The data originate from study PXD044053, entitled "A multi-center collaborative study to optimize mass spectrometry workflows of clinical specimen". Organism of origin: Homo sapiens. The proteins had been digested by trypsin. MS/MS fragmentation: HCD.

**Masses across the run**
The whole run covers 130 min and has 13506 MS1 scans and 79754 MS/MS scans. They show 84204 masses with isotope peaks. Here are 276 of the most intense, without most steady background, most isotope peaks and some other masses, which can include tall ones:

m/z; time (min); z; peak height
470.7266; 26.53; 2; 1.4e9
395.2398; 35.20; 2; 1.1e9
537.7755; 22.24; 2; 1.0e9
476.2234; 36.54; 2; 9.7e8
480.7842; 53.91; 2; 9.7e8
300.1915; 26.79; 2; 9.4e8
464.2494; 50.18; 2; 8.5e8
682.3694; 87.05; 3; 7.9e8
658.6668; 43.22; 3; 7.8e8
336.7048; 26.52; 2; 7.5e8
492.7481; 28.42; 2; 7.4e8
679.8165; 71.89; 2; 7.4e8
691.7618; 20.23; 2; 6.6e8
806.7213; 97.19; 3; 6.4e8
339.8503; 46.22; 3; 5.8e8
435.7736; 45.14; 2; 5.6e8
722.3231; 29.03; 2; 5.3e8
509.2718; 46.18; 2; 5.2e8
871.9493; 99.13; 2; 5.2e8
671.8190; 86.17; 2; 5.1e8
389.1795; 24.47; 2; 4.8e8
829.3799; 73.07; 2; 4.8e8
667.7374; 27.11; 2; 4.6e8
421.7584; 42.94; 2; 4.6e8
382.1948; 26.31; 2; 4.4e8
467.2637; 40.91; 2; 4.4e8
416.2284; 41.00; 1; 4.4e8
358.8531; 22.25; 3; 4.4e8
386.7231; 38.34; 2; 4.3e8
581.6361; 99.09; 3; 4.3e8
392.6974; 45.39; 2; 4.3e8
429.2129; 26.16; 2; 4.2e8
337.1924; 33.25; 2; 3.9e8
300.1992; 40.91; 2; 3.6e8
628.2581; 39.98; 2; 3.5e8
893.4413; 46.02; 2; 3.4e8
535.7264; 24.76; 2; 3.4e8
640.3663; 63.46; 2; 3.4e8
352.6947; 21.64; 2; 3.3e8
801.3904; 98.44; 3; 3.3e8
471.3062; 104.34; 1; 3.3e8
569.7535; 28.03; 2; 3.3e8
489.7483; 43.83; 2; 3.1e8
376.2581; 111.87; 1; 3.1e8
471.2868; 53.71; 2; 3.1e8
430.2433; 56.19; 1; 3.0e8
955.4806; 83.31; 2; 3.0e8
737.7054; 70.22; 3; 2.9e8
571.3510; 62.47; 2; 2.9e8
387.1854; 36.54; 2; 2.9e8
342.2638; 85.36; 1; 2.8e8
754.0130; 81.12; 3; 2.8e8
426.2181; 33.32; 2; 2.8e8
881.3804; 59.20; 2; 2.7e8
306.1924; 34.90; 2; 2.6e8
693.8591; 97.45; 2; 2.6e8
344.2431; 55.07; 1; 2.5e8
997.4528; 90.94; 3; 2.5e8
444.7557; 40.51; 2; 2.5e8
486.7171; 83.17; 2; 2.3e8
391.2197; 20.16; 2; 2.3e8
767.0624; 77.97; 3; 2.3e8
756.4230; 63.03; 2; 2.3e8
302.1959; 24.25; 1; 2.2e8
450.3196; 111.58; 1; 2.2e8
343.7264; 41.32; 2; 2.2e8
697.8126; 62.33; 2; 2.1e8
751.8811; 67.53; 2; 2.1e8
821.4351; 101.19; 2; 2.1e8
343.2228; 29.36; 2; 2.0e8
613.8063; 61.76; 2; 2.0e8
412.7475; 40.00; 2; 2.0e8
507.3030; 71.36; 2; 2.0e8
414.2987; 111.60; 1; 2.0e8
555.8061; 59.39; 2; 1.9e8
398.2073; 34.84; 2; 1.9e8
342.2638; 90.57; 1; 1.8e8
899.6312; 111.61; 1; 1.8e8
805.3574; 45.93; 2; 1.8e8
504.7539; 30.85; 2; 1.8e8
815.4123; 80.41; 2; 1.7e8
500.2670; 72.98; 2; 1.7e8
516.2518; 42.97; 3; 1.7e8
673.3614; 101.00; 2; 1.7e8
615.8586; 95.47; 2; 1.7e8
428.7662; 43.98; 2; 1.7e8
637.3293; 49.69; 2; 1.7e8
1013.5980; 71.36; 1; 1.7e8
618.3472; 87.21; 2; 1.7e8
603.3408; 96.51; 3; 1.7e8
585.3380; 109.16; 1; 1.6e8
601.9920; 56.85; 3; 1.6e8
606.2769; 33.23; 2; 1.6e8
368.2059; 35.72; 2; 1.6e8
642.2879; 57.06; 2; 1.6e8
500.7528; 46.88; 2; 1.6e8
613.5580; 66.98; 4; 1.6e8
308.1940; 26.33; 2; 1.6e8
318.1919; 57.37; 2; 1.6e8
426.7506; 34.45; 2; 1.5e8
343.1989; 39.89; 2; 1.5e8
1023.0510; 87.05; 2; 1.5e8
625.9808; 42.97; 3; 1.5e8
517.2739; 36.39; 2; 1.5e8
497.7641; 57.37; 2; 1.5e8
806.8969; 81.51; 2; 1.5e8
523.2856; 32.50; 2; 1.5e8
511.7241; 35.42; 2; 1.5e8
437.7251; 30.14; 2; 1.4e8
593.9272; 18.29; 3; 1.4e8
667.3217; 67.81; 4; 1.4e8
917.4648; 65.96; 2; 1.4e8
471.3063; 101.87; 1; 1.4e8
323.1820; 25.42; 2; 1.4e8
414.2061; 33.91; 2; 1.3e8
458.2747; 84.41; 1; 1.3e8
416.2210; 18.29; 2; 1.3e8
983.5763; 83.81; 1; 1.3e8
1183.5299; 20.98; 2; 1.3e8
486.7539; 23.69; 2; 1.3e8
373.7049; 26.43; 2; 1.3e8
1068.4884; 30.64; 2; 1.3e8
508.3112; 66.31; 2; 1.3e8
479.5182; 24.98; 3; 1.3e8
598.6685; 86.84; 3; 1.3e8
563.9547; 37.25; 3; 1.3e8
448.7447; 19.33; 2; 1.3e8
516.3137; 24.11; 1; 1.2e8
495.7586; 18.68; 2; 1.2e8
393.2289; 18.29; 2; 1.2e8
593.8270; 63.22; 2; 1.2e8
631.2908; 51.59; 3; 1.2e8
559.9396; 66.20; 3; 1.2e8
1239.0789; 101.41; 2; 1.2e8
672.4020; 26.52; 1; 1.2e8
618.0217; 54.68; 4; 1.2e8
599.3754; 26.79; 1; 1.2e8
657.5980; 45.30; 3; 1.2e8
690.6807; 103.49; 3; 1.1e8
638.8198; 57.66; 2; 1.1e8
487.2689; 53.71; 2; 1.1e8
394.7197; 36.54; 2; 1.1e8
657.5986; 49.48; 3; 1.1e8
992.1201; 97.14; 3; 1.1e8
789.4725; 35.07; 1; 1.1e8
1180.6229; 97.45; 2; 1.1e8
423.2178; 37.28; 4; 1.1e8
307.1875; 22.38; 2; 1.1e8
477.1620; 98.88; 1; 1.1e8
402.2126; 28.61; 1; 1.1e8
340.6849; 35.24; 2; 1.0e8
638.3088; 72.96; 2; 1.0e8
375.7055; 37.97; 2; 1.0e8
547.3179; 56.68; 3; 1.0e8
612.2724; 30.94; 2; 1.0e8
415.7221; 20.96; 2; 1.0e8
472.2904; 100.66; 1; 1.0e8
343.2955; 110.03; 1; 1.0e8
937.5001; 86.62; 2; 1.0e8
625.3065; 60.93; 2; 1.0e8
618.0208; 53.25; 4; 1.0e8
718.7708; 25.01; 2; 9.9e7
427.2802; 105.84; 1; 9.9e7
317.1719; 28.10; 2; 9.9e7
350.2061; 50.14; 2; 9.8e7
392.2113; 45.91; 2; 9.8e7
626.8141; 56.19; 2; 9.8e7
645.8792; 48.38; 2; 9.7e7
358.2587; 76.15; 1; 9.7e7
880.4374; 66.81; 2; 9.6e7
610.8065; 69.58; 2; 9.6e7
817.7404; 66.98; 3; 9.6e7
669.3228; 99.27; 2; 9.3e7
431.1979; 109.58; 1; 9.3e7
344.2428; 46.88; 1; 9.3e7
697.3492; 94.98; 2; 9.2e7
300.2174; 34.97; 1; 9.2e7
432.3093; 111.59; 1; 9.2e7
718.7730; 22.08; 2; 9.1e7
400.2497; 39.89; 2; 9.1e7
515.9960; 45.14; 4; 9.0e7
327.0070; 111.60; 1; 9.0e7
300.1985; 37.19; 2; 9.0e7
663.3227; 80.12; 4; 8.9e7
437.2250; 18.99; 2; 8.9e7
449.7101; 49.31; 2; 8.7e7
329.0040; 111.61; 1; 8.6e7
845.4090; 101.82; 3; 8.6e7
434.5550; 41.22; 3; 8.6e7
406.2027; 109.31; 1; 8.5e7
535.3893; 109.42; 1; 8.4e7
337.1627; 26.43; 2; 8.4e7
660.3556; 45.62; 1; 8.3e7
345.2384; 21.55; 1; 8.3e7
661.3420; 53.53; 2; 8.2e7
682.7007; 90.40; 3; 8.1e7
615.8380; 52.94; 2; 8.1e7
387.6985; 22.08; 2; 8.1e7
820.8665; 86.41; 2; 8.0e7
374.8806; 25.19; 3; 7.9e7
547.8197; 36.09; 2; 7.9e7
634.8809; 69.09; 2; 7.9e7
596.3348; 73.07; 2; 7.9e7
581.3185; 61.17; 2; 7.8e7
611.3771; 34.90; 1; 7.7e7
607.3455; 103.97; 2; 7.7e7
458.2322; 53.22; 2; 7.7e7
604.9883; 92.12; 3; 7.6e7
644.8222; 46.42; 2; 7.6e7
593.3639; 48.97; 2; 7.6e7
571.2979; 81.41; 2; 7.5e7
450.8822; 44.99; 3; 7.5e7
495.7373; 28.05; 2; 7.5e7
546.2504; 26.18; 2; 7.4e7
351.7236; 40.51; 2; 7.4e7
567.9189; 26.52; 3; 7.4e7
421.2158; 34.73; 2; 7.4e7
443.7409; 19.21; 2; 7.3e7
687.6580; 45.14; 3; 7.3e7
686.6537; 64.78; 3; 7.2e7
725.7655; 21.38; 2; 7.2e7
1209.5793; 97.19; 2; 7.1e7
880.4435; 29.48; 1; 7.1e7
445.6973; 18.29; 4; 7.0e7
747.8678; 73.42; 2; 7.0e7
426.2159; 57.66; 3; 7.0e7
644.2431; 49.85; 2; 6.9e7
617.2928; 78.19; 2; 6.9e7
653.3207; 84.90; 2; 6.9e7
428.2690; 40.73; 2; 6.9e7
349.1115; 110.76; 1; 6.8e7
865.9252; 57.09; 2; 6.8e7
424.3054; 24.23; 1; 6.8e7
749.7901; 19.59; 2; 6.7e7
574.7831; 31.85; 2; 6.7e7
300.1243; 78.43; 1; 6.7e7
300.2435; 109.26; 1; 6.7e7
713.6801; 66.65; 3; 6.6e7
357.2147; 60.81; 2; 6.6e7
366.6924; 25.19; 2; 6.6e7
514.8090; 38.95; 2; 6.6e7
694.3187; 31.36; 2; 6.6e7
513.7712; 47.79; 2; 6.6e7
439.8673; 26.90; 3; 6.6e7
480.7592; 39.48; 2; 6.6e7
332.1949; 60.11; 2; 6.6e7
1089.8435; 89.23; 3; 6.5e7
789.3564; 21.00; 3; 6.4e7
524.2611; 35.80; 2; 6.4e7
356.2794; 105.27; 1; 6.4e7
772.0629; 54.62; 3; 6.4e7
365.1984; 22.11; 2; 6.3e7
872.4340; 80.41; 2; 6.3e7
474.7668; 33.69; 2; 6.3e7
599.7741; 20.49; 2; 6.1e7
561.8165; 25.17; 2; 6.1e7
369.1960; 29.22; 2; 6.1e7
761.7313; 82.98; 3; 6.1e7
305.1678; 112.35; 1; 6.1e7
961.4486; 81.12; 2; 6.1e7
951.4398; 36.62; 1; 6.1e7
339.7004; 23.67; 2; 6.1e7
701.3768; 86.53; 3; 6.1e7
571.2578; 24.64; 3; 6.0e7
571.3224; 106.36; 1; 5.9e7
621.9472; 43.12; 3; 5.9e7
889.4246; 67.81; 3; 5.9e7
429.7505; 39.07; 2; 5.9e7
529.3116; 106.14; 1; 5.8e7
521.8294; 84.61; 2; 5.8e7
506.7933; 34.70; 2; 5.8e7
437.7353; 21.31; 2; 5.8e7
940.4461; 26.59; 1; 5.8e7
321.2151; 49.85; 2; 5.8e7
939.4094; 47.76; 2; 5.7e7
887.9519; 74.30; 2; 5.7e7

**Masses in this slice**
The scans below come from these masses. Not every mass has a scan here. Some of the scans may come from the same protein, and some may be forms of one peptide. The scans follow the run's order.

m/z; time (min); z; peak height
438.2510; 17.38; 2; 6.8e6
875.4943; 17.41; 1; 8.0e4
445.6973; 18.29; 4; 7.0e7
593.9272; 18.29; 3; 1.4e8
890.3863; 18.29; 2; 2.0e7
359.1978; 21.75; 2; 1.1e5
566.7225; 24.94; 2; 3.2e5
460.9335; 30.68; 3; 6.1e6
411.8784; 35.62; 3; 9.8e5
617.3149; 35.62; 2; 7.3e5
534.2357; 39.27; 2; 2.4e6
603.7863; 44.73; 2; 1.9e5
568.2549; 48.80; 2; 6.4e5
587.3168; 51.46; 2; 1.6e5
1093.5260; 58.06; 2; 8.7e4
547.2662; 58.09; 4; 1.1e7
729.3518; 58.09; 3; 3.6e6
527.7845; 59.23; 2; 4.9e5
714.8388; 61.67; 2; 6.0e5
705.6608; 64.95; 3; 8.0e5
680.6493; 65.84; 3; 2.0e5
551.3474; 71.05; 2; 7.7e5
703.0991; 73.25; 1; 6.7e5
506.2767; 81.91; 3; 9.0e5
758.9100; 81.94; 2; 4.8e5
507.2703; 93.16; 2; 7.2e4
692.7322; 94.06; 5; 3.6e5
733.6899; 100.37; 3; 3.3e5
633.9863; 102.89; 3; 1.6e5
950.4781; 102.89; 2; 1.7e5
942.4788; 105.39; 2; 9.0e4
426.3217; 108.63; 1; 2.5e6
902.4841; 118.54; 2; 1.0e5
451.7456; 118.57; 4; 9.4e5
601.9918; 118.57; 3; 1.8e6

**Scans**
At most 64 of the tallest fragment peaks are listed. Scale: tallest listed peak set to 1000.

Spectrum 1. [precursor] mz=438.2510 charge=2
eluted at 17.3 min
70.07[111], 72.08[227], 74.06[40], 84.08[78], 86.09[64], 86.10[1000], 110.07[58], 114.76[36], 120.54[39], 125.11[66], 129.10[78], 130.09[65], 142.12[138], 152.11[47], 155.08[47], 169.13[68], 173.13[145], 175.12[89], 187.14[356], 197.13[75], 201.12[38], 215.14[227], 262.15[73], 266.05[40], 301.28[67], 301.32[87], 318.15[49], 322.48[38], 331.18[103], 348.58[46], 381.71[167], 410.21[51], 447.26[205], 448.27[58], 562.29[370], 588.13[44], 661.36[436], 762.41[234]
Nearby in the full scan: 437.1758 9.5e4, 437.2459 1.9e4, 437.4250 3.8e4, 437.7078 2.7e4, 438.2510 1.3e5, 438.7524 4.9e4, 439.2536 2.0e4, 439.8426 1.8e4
ID: ITVNSVSR
Confidence in the match: 0.95
Could also be: none close
Source protein: Fc receptor-like protein 3 (FCRL3, Q96P31)
Peak assignments: 72.08 [V immonium], 74.06 [T immonium], 86.10 [L/I immonium], 173.13 [int(TV-CO)], 175.12 [y1], 187.14 [a2], 197.13 [b2-H2O], 201.12 [int(TV)], 215.14 [b2], 262.15 [y2], 331.18 [y6(2+)], 381.71 [y7(2+)], 562.29 [y5], 661.36 [y6], 762.41 [y7]

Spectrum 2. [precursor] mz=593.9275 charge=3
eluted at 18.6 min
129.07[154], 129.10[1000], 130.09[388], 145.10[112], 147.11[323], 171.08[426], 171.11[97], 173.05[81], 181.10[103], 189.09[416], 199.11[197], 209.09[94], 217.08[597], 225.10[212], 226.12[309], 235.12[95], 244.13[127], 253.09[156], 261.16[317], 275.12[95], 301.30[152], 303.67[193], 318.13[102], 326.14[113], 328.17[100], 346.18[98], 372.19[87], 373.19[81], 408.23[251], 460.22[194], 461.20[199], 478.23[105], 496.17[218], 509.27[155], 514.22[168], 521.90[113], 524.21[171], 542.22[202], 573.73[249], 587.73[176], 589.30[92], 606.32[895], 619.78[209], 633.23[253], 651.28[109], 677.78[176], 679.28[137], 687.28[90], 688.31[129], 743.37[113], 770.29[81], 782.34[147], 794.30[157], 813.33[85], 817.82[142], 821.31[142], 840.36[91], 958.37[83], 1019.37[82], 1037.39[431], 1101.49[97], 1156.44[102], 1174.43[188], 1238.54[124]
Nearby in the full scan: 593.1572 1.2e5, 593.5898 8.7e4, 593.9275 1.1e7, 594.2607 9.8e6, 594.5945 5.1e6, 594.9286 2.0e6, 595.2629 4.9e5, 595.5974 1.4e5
ID: TDTSHHDQDHPTFNK
Confidence in the match: 0.99
Could also be: none close
Source protein: Alpha-1-antitrypsin (SERPINA1, P01009)
Peak assignments: 129.10 [y1-H2O], 130.09 [y1-NH3], 147.11 [y1], 171.11 [int(PT-CO)], 181.10 [int(PT-H2O)], 189.09 [a2], 199.11 [int(PT)], 217.08 [b2], 225.10 [int(SH)], 235.12 [int(HP)], 244.13 [y2-NH3], 253.09 [int(HD)], 261.16 [y2], 275.12 [int(HH)], 303.67 [y5(2+)], 318.13 [b3], 326.14 [int(TSH)], 328.17 [int(PTF-H2O)], 346.18 [int(PTF)], 372.19 [y6(2+)], 408.23 [y3], 460.22 [int(PTFN)], 509.27 [y4], 514.22 [a5], 521.90 [y13(3+)], 524.21 [b5-H2O], 542.22 [b5], 587.73 [b10(2+)], 589.30 [y5-NH3], 606.32 [y5], 619.78 [y10(2+)], 651.28 [a6], 677.78 [b12-H2O(2+)], 679.28 [b6], 688.31 [y11(2+)], 743.37 [y6], 782.34 [y13(2+)], 794.30 [b7], 1019.37 [b9-H2O], 1037.39 [b9], 1101.49 [y9], 1156.44 [b10-H2O], 1174.43 [b10], 1238.54 [y10]

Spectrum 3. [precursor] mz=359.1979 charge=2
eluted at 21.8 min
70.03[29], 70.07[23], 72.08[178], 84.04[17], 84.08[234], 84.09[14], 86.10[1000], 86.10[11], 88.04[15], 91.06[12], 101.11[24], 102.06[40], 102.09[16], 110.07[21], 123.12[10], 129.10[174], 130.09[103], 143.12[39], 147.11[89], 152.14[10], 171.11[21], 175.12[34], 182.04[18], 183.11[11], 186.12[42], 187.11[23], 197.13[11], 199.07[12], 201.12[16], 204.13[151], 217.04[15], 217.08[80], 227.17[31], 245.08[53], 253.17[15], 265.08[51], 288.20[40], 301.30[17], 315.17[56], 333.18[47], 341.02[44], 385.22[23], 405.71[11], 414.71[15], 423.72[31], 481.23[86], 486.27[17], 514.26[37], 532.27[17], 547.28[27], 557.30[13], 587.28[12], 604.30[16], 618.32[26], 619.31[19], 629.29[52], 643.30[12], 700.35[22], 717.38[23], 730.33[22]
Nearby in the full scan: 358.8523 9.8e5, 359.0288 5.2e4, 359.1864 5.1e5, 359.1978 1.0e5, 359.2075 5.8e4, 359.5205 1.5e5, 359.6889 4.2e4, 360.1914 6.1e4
ID: no reliable match

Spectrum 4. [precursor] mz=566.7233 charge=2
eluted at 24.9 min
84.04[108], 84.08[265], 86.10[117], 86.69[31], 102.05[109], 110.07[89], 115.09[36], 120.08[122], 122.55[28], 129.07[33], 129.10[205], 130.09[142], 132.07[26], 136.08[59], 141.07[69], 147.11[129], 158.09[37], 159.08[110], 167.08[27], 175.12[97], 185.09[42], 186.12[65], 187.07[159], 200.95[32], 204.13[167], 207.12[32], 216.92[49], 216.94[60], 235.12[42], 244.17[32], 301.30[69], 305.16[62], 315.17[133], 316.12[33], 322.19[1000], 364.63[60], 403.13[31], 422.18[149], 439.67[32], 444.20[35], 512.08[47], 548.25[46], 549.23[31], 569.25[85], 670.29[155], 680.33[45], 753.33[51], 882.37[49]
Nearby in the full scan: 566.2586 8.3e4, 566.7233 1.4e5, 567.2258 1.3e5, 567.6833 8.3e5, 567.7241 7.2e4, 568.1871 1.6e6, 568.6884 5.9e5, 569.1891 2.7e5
ID: GEEM[+15.9949]TFSC[+57.0215]R
Confidence in the match: 0.99
Could also be: none close
Source protein: Neural cell adhesion molecule 2 (NCAM2, O15394)
Peak assignments: 84.04 [E-H2O immonium], 102.05 [E immonium], 120.08 [F immonium], 158.09 [y1-NH3], 159.08 [a2], 175.12 [y1], 187.07 [b2], 422.18 [y3], 569.25 [y4], 670.29 [y5], 753.33 [y6-CH4SO], 882.37 [y7-CH4SO]

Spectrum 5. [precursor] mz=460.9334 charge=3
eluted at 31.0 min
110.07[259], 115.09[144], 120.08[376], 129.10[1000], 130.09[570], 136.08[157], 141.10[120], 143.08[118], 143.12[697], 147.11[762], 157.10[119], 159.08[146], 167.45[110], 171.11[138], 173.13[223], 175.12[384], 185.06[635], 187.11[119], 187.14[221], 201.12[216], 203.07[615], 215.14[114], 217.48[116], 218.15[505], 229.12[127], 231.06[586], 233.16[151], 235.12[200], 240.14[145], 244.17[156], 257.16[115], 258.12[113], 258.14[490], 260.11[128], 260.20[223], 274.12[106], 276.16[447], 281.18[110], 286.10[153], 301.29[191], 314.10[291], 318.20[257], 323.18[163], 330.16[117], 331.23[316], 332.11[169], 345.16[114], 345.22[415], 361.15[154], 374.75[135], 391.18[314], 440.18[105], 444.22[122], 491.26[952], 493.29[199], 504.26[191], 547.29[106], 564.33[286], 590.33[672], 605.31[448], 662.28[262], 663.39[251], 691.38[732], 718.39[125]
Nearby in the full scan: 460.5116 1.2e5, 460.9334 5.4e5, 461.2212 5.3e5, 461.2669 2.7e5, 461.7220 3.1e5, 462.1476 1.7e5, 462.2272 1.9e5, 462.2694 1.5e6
ID: AVHK[+57.0215]AVLTIDEK
Confidence in the match: 0.50
Could also be: AVH[+57.0215]KAVLTIDEK (0.25); something else (0.25)
Source protein: Alpha-1-antitrypsin (SERPINA1, P01009), if the peptide is right
Peak assignments for the leading candidate: 110.07 [H immonium], 129.10 [y1-H2O], 130.09 [y1-NH3], 143.12 [a2], 147.11 [y1], 171.11 [b2], 258.14 [y2-H2O], 276.16 [y2], 330.16 [int(TID)], 391.18 [y3], 493.29 [b4], 504.26 [y4], 547.29 [b5-NH3], 564.33 [b5], 605.31 [y5], 663.39 [b6], 718.39 [y6]

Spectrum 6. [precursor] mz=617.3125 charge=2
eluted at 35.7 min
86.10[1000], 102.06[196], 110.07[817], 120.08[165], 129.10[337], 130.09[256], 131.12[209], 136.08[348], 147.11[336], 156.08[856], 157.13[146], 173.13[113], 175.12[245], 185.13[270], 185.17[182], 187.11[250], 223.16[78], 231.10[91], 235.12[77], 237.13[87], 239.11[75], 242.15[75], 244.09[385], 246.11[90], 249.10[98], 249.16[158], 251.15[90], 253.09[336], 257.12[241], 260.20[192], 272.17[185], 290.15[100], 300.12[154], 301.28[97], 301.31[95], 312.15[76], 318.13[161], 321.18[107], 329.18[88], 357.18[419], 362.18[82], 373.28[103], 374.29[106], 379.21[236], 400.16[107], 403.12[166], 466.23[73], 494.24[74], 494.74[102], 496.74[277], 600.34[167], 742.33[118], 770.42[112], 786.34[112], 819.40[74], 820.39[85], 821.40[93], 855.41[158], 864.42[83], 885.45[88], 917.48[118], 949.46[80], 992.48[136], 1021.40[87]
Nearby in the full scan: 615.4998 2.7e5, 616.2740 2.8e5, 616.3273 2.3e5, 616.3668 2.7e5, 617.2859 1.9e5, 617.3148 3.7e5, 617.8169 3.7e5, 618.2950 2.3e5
ID: LQHLENELTH
Confidence in the match: 0.99
Could also be: none close
Source protein: Alpha-1-antitrypsin (SERPINA1, P01009)
Peak assignments: 86.10 [L/I immonium], 102.06 [E immonium], 110.07 [H immonium], 156.08 [y1], 239.11 [y2-H2O], 242.15 [b2], 257.12 [y2], 357.18 [int(LEN)], 362.18 [b3-NH3], 379.21 [b3], 494.24 [int(HLEN)], 496.74 [y8(2+)], 742.33 [y6], 855.41 [y7], 864.42 [b7], 992.48 [y8]

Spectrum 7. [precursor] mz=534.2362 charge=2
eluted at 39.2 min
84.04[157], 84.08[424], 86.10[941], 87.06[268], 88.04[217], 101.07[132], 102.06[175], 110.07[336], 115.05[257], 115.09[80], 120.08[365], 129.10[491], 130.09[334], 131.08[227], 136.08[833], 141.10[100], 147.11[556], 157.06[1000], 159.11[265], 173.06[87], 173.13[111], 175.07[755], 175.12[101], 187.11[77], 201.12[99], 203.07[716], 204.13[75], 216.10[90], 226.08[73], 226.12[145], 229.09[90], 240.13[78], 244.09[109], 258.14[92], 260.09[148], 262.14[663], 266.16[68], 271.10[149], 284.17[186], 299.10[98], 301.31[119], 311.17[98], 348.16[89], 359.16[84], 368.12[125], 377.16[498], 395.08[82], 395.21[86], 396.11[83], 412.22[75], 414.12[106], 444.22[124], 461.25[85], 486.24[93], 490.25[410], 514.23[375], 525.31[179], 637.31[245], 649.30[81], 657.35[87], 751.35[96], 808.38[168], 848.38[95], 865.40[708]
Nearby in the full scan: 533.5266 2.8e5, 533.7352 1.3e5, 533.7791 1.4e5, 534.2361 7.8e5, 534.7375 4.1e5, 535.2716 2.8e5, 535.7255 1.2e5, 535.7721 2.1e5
ID: SDGGNFLDDK
Confidence in the match: 0.99
Could also be: none close
Source protein: Testican-3 (SPOCK3, Q9BQ16)
Peak assignments: 84.08 [K-NH3 immonium], 86.10 [L/I immonium], 87.06 [N immonium], 88.04 [D immonium], 115.05 [int(GG)], 120.08 [F immonium], 129.10 [y1-H2O], 130.09 [y1-NH3], 147.11 [y1], 173.06 [int(DG)], 175.07 [a2], 203.07 [b2], 229.09 [int(GGN)], 260.09 [b3], 262.14 [y2], 299.10 [b4-H2O], 359.16 [y3-H2O], 377.16 [y3], 414.12 [b5-NH3], 490.25 [y4], 637.31 [y5], 751.35 [y6], 808.38 [y7], 848.38 [y8-NH3], 865.40 [y8]

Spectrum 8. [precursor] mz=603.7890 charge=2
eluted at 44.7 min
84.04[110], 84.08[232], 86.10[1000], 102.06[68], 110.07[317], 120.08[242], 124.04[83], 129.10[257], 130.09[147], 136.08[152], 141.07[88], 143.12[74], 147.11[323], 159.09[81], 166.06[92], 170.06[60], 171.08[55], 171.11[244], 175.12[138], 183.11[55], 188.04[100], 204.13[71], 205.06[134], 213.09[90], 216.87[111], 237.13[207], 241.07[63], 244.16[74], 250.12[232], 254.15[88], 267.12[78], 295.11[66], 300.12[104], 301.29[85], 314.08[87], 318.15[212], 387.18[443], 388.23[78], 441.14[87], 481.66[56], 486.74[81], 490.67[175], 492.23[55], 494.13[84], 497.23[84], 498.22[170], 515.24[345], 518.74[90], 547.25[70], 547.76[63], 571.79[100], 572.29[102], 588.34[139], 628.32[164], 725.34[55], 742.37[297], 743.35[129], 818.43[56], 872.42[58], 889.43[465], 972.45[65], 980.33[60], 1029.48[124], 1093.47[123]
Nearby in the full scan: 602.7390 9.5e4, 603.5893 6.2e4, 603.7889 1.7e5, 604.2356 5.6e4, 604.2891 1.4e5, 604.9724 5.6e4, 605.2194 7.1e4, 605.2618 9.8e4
ID: LGM[+15.9949]FNIQHCK
Confidence in the match: 0.99
Could also be: none close
Source protein: Alpha-1-antitrypsin (SERPINA1, P01009)
Peak assignments: 84.04 [Q-NH3 immonium], 84.08 [K-NH3 immonium], 86.10 [L/I immonium], 110.07 [H immonium], 120.08 [F immonium], 129.10 [y1-H2O], 130.09 [y1-NH3], 143.12 [a2], 147.11 [y1], 171.11 [b2], 205.06 [int(GM[+15.9949])], 241.07 [int(HC)], 250.12 [y2], 254.15 [b3-CH4SO], 267.12 [int(M[+15.9949]F-CO)], 295.11 [int(M[+15.9949]F)], 318.15 [b3], 387.18 [y3], 486.74 [y8-CH4SO(2+)], 497.23 [y4-H2O], 498.22 [y4-NH3], 515.24 [y4], 518.74 [y8(2+)], 547.25 [y9(2+)], 571.79 [prec-CH4SO(2+)], 628.32 [y5], 725.34 [y6-NH3], 742.37 [y6], 872.42 [y7-NH3], 889.43 [y7], 1093.47 [y9]

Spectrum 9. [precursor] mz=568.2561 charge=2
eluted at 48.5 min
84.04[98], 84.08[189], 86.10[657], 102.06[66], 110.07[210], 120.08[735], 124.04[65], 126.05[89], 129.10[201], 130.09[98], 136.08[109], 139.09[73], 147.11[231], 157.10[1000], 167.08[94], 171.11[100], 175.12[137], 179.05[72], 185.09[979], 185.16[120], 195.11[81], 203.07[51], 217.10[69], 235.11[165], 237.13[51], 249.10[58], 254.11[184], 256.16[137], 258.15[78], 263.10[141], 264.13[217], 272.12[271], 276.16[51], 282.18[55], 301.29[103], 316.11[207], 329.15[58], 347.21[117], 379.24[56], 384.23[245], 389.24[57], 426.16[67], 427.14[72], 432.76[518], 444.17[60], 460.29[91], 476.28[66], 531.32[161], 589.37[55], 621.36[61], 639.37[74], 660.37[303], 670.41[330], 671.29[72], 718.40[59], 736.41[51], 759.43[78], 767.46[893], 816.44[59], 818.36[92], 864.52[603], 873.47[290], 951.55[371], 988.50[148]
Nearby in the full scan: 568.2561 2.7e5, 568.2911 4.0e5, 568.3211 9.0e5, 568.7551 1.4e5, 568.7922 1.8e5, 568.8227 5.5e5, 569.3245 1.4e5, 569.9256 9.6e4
Compared with scan 8, the neutral mass is about 71.07 Da lighter. Shared peaks include scan 8's b2. Shifted by that mass: scan 8's y3 to 316.11 (y2 here), y6 to 671.29 (y5 here), y7 to 818.36 (y6 here).
ID: LGM[+15.9949]FNIQHC[+57.0215]
Confidence in the match: 0.85
Could also be: something else (0.15)
Source protein: Alpha-1-antitrypsin (SERPINA1, P01009)
Peak assignments: 84.04 [Q-NH3 immonium], 86.10 [L/I immonium], 110.07 [H immonium], 120.08 [F immonium], 171.11 [b2], 179.05 [y1], 316.11 [y2], 426.16 [y3-H2O], 427.14 [y3-NH3], 444.17 [y3], 671.29 [y5], 818.36 [y6]

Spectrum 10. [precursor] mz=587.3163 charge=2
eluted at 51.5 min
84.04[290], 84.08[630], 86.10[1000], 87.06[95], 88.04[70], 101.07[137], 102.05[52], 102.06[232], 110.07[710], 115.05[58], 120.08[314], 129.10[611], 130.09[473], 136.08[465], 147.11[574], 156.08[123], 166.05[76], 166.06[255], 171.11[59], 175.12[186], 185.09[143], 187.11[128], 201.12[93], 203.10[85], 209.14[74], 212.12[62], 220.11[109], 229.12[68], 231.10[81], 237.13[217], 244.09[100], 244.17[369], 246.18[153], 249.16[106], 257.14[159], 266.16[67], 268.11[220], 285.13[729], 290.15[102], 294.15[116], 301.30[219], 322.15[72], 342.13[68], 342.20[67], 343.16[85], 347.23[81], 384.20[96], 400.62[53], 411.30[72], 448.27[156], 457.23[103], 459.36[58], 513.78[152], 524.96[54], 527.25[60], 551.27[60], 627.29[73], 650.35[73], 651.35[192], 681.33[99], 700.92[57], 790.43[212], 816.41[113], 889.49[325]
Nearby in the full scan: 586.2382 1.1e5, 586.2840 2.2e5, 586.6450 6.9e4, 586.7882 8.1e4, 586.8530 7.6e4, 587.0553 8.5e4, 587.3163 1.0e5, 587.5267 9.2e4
ID: FHVDQVTTVK
Confidence in the match: 0.99
Could also be: none close
Source protein: Alpha-1-antitrypsin (SERPINA1, P01009)
Peak assignments: 84.04 [Q-NH3 immonium], 84.08 [K-NH3 immonium], 88.04 [D immonium], 101.07 [Q immonium], 110.07 [H immonium], 120.08 [F immonium], 129.10 [y1-H2O], 130.09 [y1-NH3], 147.11 [y1], 246.18 [y2], 257.14 [a2], 285.13 [b2], 343.16 [int(VDQ)], 347.23 [y3], 384.20 [b3], 448.27 [y4], 513.78 [y9(2+)], 790.43 [y7], 889.49 [y8]

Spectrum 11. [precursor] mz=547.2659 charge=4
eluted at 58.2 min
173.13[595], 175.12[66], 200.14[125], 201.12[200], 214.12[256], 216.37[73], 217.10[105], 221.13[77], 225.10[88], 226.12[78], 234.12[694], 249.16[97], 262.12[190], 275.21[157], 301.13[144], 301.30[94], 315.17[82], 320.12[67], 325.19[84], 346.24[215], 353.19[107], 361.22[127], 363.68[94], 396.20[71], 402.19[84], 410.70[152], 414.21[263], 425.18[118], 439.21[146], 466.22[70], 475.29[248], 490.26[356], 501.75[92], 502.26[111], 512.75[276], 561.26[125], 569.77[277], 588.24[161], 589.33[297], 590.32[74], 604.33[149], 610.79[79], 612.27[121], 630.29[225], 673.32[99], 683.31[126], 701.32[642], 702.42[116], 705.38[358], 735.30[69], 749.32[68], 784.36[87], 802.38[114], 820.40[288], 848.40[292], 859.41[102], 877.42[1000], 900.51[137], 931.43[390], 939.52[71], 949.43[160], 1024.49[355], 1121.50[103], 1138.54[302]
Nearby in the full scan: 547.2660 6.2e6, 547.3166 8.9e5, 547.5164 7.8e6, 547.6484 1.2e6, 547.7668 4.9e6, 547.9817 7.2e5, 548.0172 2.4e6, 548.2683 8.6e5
ID: LYHSEAFTVNFGDTEEAKK
Confidence in the match: 0.99
Could also be: none close
Source protein: Alpha-1-antitrypsin (SERPINA1, P01009)
Peak assignments: 173.13 [int(TV-CO)], 200.14 [int(AK)], 201.12 [int(TV)], 214.12 [int(VN)], 225.10 [int(HS)], 234.12 [int(NF-CO)], 249.16 [a2], 262.12 [int(NF)], 275.21 [y2], 301.13 [int(YH)], 315.17 [int(TVN)], 320.12 [int(FGD)], 346.24 [y3], 353.19 [y6(2+)], 396.20 [b3-H2O], 402.19 [y7-NH3(2+)], 410.70 [y7(2+)], 414.21 [b3], 425.18 [int(HSEA)], 439.21 [y8(2+)], 466.22 [b8-H2O(2+)], 475.29 [y4], 512.75 [y9(2+)], 561.26 [y10-NH3(2+)], 569.77 [y10(2+)], 604.33 [y5], 610.79 [y11-NH3(2+)], 612.27 [b5-H2O], 630.29 [b5], 683.31 [b6-H2O], 701.32 [b6], 705.38 [y6], 820.40 [y7], 848.40 [b7], 859.41 [y8-H2O], 877.42 [y8], 931.43 [b8-H2O], 949.43 [b8], 1024.49 [y9], 1121.50 [y10-NH3], 1138.54 [y10]
Likely interfering peptide: KVPQVSTPTLVEVSR (3+), giving 175.12 [y1], 361.22 [y3], 490.26 [y4], 589.33 [y5], 900.51 [y8]

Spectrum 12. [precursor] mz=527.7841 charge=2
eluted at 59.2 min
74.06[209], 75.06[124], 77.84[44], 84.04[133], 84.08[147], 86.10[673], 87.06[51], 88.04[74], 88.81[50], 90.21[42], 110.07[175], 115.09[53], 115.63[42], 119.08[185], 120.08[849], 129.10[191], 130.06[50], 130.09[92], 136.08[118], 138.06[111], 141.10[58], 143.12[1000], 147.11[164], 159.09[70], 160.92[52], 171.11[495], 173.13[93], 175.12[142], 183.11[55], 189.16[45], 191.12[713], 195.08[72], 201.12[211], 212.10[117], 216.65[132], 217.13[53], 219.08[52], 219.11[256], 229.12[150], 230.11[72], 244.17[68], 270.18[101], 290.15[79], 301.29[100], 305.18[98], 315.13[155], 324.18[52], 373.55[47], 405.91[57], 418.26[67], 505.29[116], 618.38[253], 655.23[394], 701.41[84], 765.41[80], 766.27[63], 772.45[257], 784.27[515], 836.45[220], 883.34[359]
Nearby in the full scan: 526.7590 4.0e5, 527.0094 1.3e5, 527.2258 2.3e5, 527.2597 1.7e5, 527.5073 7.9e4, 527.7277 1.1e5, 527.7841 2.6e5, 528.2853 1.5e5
ID: AFAM[+15.9949]LSLGTK
Confidence in the match: 0.99
Could also be: none close
Source protein: Alpha-1-antitrypsin (SERPINA1, P01009) (or a close relative)
Peak assignments: 74.06 [T immonium], 84.08 [K-NH3 immonium], 86.10 [L/I immonium], 120.08 [F immonium], 129.10 [y1-H2O], 130.09 [y1-NH3], 147.11 [y1], 191.12 [a2], 219.11 [b2], 290.15 [b3], 305.18 [y3], 418.26 [y4], 505.29 [y5], 618.38 [y6], 765.41 [y7], 772.45 [y8-CH4SO], 836.45 [y8]

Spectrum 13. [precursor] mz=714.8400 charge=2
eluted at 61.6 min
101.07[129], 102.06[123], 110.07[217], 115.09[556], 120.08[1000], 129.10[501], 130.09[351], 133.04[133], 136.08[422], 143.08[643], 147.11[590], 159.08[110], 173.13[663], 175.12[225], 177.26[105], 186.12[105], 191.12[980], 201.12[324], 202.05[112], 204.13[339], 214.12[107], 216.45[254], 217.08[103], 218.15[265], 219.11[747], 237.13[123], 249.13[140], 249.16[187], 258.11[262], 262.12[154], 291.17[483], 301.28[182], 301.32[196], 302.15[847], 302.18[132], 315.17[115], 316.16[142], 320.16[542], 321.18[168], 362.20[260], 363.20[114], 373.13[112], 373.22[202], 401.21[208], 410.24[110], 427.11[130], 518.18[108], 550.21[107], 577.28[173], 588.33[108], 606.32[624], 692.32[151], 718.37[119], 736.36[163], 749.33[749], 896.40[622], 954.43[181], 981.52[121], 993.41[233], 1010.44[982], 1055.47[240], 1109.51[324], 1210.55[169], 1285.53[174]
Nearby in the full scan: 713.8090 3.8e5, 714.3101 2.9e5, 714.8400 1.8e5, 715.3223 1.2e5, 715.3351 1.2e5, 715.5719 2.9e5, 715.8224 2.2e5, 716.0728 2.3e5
ID: AFTVNFGDTEEAK
Confidence in the match: 0.99
Could also be: none close
Source protein: Alpha-1-antitrypsin (SERPINA1, P01009)
Peak assignments: 102.06 [E immonium], 120.08 [F immonium], 129.10 [y1-H2O], 130.09 [y1-NH3], 147.11 [y1], 186.12 [int(VN-CO)], 191.12 [a2], 201.12 [y2-NH3], 214.12 [int(VN)], 217.08 [int(DT)], 218.15 [y2], 219.11 [b2], 262.12 [int(NF)], 302.15 [b3-H2O], 315.17 [int(TVN)], 320.16 [b3], 401.21 [b4-H2O], 577.28 [y5], 749.33 [y7], 896.40 [y8], 993.41 [y9-NH3], 1010.44 [y9], 1109.51 [y10], 1210.55 [y11]

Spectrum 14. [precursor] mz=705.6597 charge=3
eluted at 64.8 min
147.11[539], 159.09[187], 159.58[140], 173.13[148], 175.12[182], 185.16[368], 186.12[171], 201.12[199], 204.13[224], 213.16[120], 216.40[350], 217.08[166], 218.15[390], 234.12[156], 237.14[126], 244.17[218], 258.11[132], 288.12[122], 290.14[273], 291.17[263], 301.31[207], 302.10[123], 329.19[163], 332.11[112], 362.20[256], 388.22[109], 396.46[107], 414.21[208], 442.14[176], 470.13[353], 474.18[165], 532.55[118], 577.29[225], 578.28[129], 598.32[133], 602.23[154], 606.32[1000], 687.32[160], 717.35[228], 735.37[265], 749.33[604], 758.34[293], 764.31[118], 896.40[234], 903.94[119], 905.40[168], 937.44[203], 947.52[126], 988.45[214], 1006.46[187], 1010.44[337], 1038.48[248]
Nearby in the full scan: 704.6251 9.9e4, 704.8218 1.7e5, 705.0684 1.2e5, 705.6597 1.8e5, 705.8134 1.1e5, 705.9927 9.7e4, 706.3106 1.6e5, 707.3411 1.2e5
Compared with scan 13, this peptide measures about 686.29 Da heavier. Recurring here: that scan's y1, y2, y5, y7, y8 and y9. Shifted by that mass: scan 13's b2 to 905.40 (b7 here), b3 to 1006.46 (b8 here).
ID: LYHSE[+57.0215]AFTVNFGDTEEAK
Confidence in the match: 0.55
Could also be: LYH[+57.0215]SEAFTVNFGDTEEAK (0.15); something else (0.30)
Source protein: Alpha-1-antitrypsin (SERPINA1, P01009), if the peptide is right
Peak assignments for the leading candidate: 147.11 [y1], 201.12 [y2-NH3], 218.15 [y2], 329.19 [y3-H2O], 414.21 [b3], 577.29 [y5], 749.33 [y7], 758.34 [b6], 896.40 [y8], 905.40 [b7], 988.45 [b8-H2O], 1006.46 [b8], 1010.44 [y9]

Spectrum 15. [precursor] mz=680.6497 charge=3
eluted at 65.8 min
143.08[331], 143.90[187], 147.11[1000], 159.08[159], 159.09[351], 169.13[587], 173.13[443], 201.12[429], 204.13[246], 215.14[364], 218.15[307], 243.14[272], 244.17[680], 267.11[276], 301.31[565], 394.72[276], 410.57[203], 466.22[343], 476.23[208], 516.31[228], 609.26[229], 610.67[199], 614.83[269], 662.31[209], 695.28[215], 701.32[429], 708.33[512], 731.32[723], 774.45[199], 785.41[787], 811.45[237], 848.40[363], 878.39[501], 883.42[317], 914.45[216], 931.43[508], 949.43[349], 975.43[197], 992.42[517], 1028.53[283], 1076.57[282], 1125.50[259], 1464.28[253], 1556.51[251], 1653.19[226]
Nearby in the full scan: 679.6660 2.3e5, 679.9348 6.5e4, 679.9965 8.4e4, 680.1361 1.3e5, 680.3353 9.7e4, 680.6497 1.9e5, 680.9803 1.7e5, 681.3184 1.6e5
Against scan 11, this peptide measures about 146.11 Da lighter. The peaks in common include that scan's b6, b7 and b8. Shifted by that mass: scan 11's y8 to 731.32 (y7 here), y9 to 878.39 (y8 here), y10 to 992.42 (y9 here).
ID: LYHSEAFTVNFGD[-18.0106]TEEAK
Confidence in the match: 0.60
Could also be: LYHSEAFTVNFGDT[-18.0106]EEAK (0.10); LYHSEAFTVNFGDTE[-18.0106]EAK (0.05); LYHSEAFTVNFGDTEE[-18.0106]AK (0.05)
Source protein: Alpha-1-antitrypsin (SERPINA1, P01009)
Peak assignments for the leading candidate: 147.11 [y1], 201.12 [y2-NH3], 218.15 [y2], 466.22 [b8-H2O(2+)], 476.23 [y4], 701.32 [b6], 731.32 [y7], 848.40 [b7], 878.39 [y8], 931.43 [b8-H2O], 949.43 [b8], 992.42 [y9]

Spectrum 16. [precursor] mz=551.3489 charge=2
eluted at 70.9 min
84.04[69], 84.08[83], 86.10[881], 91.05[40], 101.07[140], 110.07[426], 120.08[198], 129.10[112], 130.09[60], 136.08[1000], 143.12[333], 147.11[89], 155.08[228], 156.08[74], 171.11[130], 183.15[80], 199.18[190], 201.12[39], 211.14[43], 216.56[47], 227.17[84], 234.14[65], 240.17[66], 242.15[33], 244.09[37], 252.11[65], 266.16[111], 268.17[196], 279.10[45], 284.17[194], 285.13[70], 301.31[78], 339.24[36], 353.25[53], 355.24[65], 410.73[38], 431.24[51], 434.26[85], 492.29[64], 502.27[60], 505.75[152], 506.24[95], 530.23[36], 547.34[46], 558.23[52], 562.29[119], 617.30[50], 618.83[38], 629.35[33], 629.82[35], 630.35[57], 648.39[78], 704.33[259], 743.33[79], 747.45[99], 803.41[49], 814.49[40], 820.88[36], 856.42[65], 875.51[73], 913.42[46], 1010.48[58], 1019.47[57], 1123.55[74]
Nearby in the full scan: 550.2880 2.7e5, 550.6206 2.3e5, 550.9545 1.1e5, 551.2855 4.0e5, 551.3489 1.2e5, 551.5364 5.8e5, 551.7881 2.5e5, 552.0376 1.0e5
ID: LLQVTISLSK
Confidence in the match: 0.95
Could also be: none close
Source protein: Neural cell adhesion molecule 2 (NCAM2, O15394)
Peak assignments: 84.04 [Q-NH3 immonium], 84.08 [K-NH3 immonium], 86.10 [L/I immonium], 101.07 [Q immonium], 129.10 [y1-H2O], 130.09 [y1-NH3], 147.11 [y1], 199.18 [a2], 227.17 [b2], 234.14 [y2], 355.24 [b3], 434.26 [y4], 547.34 [y5], 648.39 [y6], 747.45 [y7], 875.51 [y8]

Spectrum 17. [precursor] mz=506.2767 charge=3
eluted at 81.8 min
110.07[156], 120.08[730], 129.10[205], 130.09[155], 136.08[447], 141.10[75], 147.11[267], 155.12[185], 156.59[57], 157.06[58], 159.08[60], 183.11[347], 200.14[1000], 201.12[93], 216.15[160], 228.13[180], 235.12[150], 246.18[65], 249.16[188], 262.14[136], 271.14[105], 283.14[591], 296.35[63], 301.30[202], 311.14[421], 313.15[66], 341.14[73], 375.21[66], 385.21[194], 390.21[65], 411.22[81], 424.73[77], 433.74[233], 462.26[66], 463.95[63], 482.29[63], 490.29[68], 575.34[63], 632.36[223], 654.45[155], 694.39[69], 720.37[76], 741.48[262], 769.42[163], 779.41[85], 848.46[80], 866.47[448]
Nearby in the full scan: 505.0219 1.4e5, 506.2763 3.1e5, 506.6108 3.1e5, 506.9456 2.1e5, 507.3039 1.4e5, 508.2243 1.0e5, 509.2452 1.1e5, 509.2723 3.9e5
ID: NLFYLPHGLSIDK
Confidence in the match: 0.99
Could also be: none close
Source protein: Peptidyl-glycine alpha-amidating monooxygenase (PAM, P19021)
Peak assignments: 110.07 [H immonium], 120.08 [F immonium], 129.10 [y1-H2O], 130.09 [y1-NH3], 136.08 [Y immonium], 147.11 [y1], 183.11 [int(LS-H2O)], 200.14 [a2], 201.12 [int(LS)], 228.13 [b2], 235.12 [int(PH)], 262.14 [y2], 283.14 [int(FY-CO)], 311.14 [int(FY)], 385.21 [y7(2+)], 424.73 [y8-H2O(2+)], 433.74 [y8(2+)], 462.26 [y4], 575.34 [y5], 632.36 [y6], 769.42 [y7], 848.46 [y8-H2O], 866.47 [y8]

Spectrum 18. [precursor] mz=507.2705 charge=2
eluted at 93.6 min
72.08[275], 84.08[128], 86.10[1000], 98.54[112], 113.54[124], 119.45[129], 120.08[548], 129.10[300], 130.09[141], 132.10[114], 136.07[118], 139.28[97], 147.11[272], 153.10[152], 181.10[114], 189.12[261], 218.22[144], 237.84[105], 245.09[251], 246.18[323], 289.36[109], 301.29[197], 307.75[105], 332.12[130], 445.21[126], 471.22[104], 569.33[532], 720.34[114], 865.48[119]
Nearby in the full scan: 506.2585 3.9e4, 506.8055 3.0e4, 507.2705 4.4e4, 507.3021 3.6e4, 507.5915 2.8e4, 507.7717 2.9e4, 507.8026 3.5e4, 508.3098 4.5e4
ID: PM[+15.9949]SIPPEVK
Confidence in the match: 0.95
Could also be: P[+15.9949]MSIPPEVK (0.05)
Source protein: Alpha-1-antitrypsin (SERPINA1, P01009)
Peak assignments for the leading candidate: 72.08 [V immonium], 84.08 [K-NH3 immonium], 86.10 [L/I immonium], 129.10 [y1-H2O], 130.09 [y1-NH3], 147.11 [y1], 181.10 [b2-CH4SO], 245.09 [b2], 246.18 [y2], 332.12 [b3], 445.21 [b4], 569.33 [y5]

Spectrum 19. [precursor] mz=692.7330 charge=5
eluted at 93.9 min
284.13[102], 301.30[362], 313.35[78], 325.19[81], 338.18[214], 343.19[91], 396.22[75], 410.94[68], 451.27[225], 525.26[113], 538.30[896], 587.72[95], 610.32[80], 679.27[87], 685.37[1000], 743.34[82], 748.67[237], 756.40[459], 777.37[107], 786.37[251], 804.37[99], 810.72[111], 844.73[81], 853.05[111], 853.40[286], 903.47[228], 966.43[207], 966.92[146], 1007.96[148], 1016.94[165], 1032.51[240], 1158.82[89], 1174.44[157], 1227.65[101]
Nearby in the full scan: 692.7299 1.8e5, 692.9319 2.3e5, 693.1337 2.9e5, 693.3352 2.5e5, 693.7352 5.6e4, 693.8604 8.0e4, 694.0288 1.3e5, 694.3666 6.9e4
ID: TDTSHHDQDHPTFNK[+57.0215]ITPNLAEFAFSLYR
Confidence in the match: 0.35
Could also be: something else (0.65)
Source protein: Alpha-1-antitrypsin (SERPINA1, P01009), if the peptide is right
Peak assignments: 325.19 [int(PNL)], 338.18 [y2], 343.19 [y5(2+)], 396.22 [int(PNLA)], 451.27 [y3], 525.26 [int(PNLAE)], 538.30 [y4], 587.72 [b10(2+)], 679.27 [b6], 685.37 [y5], 748.67 [b19(3+)], 756.40 [y6], 786.37 [b20(3+)], 853.05 [b22(3+)], 903.47 [y7], 966.43 [b16(2+)], 1007.96 [b17-H2O(2+)], 1032.51 [y8], 1174.44 [b10]

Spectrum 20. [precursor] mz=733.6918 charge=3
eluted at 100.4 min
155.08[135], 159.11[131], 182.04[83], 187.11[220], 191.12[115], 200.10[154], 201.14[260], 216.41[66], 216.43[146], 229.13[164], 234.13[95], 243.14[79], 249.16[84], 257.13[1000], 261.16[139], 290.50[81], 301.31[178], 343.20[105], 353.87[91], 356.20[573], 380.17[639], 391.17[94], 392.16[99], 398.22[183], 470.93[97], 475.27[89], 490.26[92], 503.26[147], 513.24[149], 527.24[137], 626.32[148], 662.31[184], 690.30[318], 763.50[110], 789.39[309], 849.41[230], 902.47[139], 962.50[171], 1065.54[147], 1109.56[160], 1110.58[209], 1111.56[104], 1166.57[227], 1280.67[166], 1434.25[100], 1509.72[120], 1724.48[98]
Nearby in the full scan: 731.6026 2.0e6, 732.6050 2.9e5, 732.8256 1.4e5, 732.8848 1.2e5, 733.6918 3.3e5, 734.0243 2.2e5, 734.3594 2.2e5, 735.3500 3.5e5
ID: AGAFDDLTELTYLYLDHNK
Confidence in the match: 0.99
Could also be: none close
Source protein: Chondroadherin (CHAD, O15335)
Peak assignments: 200.10 [b3], 257.13 [y4(2+)], 261.16 [y2], 398.22 [y3], 513.24 [y4], 626.32 [y5], 662.31 [a7], 690.30 [b7], 789.39 [y6], 902.47 [y7], 1065.54 [y8], 1166.57 [y9]

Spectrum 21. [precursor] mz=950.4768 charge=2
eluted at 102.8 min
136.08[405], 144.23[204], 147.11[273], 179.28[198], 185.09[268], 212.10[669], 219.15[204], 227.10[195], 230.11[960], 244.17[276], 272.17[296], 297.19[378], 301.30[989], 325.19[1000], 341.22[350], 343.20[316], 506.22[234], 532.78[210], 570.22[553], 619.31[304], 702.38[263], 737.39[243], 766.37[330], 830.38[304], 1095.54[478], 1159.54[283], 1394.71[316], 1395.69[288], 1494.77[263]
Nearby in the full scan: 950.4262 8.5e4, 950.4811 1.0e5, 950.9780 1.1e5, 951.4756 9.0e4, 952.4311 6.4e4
ID: GATIVDALDTLFIM[+15.9949]EM[+15.9949]K
Confidence in the match: 0.90
Could also be: none close
Source protein: Mannosyl-oligosaccharide 1,2-alpha-mannosidase IA (MAN1A1, P33908)
Peak assignments: 147.11 [y1], 212.10 [b3-H2O], 230.11 [b3], 325.19 [b4-H2O], 343.20 [b4], 570.22 [y4], 619.31 [y5-CH4SO], 830.38 [y6], 1095.54 [y9-CH4SO], 1159.54 [y9]

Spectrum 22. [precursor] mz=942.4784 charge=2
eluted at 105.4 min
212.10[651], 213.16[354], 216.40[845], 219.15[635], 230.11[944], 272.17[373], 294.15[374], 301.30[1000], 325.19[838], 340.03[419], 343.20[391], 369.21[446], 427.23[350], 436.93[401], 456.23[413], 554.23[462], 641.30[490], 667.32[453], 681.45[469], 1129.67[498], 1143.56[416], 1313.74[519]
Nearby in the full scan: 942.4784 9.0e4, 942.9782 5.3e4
Relative to scan 21, the neutral mass is about 16.00 Da lighter. Shared peaks include that scan's b3 and b4. Moved by the same mass: scan 21's y4 to 554.23, y9 to 1143.56.
ID: GATIVDALDTLFIM[+15.9949]EMK
Confidence in the match: 0.75
Could also be: GATIVDALDTLFIMEM[+15.9949]K (0.15)
Source protein: Mannosyl-oligosaccharide 1,2-alpha-mannosidase IA (MAN1A1, P33908)
Peak assignments for the leading candidate: 212.10 [b3-H2O], 230.11 [b3], 325.19 [b4-H2O], 343.20 [b4], 554.23 [y4], 667.32 [y5], 1143.56 [y9]

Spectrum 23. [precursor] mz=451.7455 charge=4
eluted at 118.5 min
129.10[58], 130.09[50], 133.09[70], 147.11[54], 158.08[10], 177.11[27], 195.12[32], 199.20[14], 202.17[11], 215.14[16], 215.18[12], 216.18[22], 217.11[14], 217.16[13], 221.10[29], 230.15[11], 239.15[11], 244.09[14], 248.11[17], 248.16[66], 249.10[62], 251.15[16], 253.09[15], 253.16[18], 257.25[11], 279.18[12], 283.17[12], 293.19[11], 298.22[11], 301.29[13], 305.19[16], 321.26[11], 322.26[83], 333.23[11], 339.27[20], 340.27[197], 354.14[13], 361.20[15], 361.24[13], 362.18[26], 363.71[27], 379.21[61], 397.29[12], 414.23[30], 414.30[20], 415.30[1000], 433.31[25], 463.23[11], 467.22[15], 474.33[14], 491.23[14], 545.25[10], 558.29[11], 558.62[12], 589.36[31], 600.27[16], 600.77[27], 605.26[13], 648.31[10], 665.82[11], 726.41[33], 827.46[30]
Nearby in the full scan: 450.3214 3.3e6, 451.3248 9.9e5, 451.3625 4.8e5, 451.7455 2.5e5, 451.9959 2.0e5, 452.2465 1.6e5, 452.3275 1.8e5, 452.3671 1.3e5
Compared with scan 6, the neutral mass is about 570.34 Da heavier. Recurring here: that scan's b3. Moved by the same mass: scan 6's y1 to 726.41 (y6 here), y2 to 827.46 (y7 here).
ID: LQHLENELTHDIITK
Confidence in the match: 0.99
Could also be: none close
Source protein: Alpha-1-antitrypsin (SERPINA1, P01009)
Peak assignments: 129.10 [y1-H2O], 130.09 [y1-NH3], 147.11 [y1], 230.15 [y2-H2O], 248.16 [y2], 361.20 [b3-H2O], 361.24 [y3], 362.18 [b3-NH3], 363.71 [y6(2+)], 379.21 [b3], 414.23 [y7(2+)], 474.33 [y4], 665.82 [b11(2+)], 726.41 [y6], 827.46 [y7]

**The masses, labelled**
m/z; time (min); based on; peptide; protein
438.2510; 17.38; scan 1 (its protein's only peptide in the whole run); ITVNSVSR; FCRL3 (rests on one peptide)
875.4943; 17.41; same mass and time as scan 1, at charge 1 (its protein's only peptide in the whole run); ITVNSVSR; FCRL3 (rests on one peptide)
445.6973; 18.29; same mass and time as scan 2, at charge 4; TDTSHHDQDHPTFNK; SERPINA1
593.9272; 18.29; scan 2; TDTSHHDQDHPTFNK; SERPINA1
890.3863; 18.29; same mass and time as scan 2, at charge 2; TDTSHHDQDHPTFNK; SERPINA1
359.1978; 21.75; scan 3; unknown; -
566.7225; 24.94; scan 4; GEEM[+15.9949]TFSC[+57.0215]R; NCAM2
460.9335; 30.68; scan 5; AVHK[+57.0215]AVLTIDEK (only a guess); SERPINA1, if the peptide is right
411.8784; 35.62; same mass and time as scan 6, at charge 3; LQHLENELTH; SERPINA1
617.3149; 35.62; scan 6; LQHLENELTH; SERPINA1
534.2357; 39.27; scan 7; SDGGNFLDDK; SPOCK3
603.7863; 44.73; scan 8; LGM[+15.9949]FNIQHCK; SERPINA1
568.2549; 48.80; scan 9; LGM[+15.9949]FNIQHC[+57.0215]; SERPINA1
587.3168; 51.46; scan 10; FHVDQVTTVK; SERPINA1
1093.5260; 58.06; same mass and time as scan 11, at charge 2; LYHSEAFTVNFGDTEEAKK; SERPINA1
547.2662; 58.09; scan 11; LYHSEAFTVNFGDTEEAKK; SERPINA1
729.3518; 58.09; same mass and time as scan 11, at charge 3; LYHSEAFTVNFGDTEEAKK; SERPINA1
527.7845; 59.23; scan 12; AFAM[+15.9949]LSLGTK; SERPINA1 (or a close relative)
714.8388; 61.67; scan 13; AFTVNFGDTEEAK; SERPINA1
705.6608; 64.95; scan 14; LYHSE[+57.0215]AFTVNFGDTEEAK (uncertain); SERPINA1, if the peptide is right
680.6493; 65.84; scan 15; LYHSEAFTVNFGD[-18.0106]TEEAK (site uncertain); SERPINA1
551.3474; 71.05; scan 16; LLQVTISLSK; NCAM2
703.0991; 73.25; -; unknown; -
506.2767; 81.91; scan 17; NLFYLPHGLSIDK; PAM
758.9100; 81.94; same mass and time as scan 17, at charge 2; NLFYLPHGLSIDK; PAM
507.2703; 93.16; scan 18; PM[+15.9949]SIPPEVK (site uncertain); SERPINA1
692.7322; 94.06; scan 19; TDTSHHDQDHPTFNK[+57.0215]ITPNLAEFAFSLYR (only a guess); SERPINA1, if the peptide is right
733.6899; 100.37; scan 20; AGAFDDLTELTYLYLDHNK; CHAD
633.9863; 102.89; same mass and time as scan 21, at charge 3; GATIVDALDTLFIM[+15.9949]EM[+15.9949]K; MAN1A1
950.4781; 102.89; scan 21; GATIVDALDTLFIM[+15.9949]EM[+15.9949]K; MAN1A1
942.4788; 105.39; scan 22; GATIVDALDTLFIM[+15.9949]EMK (site uncertain); MAN1A1
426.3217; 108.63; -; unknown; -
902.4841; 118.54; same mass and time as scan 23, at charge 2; LQHLENELTHDIITK; SERPINA1
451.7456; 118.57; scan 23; LQHLENELTHDIITK; SERPINA1
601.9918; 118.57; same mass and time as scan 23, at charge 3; LQHLENELTHDIITK; SERPINA1

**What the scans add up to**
- Scans 2, 6, 8, 9, 10, 11, 12, 13, 15, 18 and 23: 11 peptides of Alpha-1-antitrypsin (SERPINA1, P01009). These scans cover residues 35-49, 84-93, 161-179, 232-241, 248-257, 284-298 and 381-389 of its 418 residues. 1 of the peptides could also come from a close relative. Scans 5, 14 and 19 may belong here too.
- Scans 4 and 16: 2 peptides of Neural cell adhesion molecule 2 (NCAM2, O15394). These scans cover residues 20-29 and 225-233 of its 837 residues.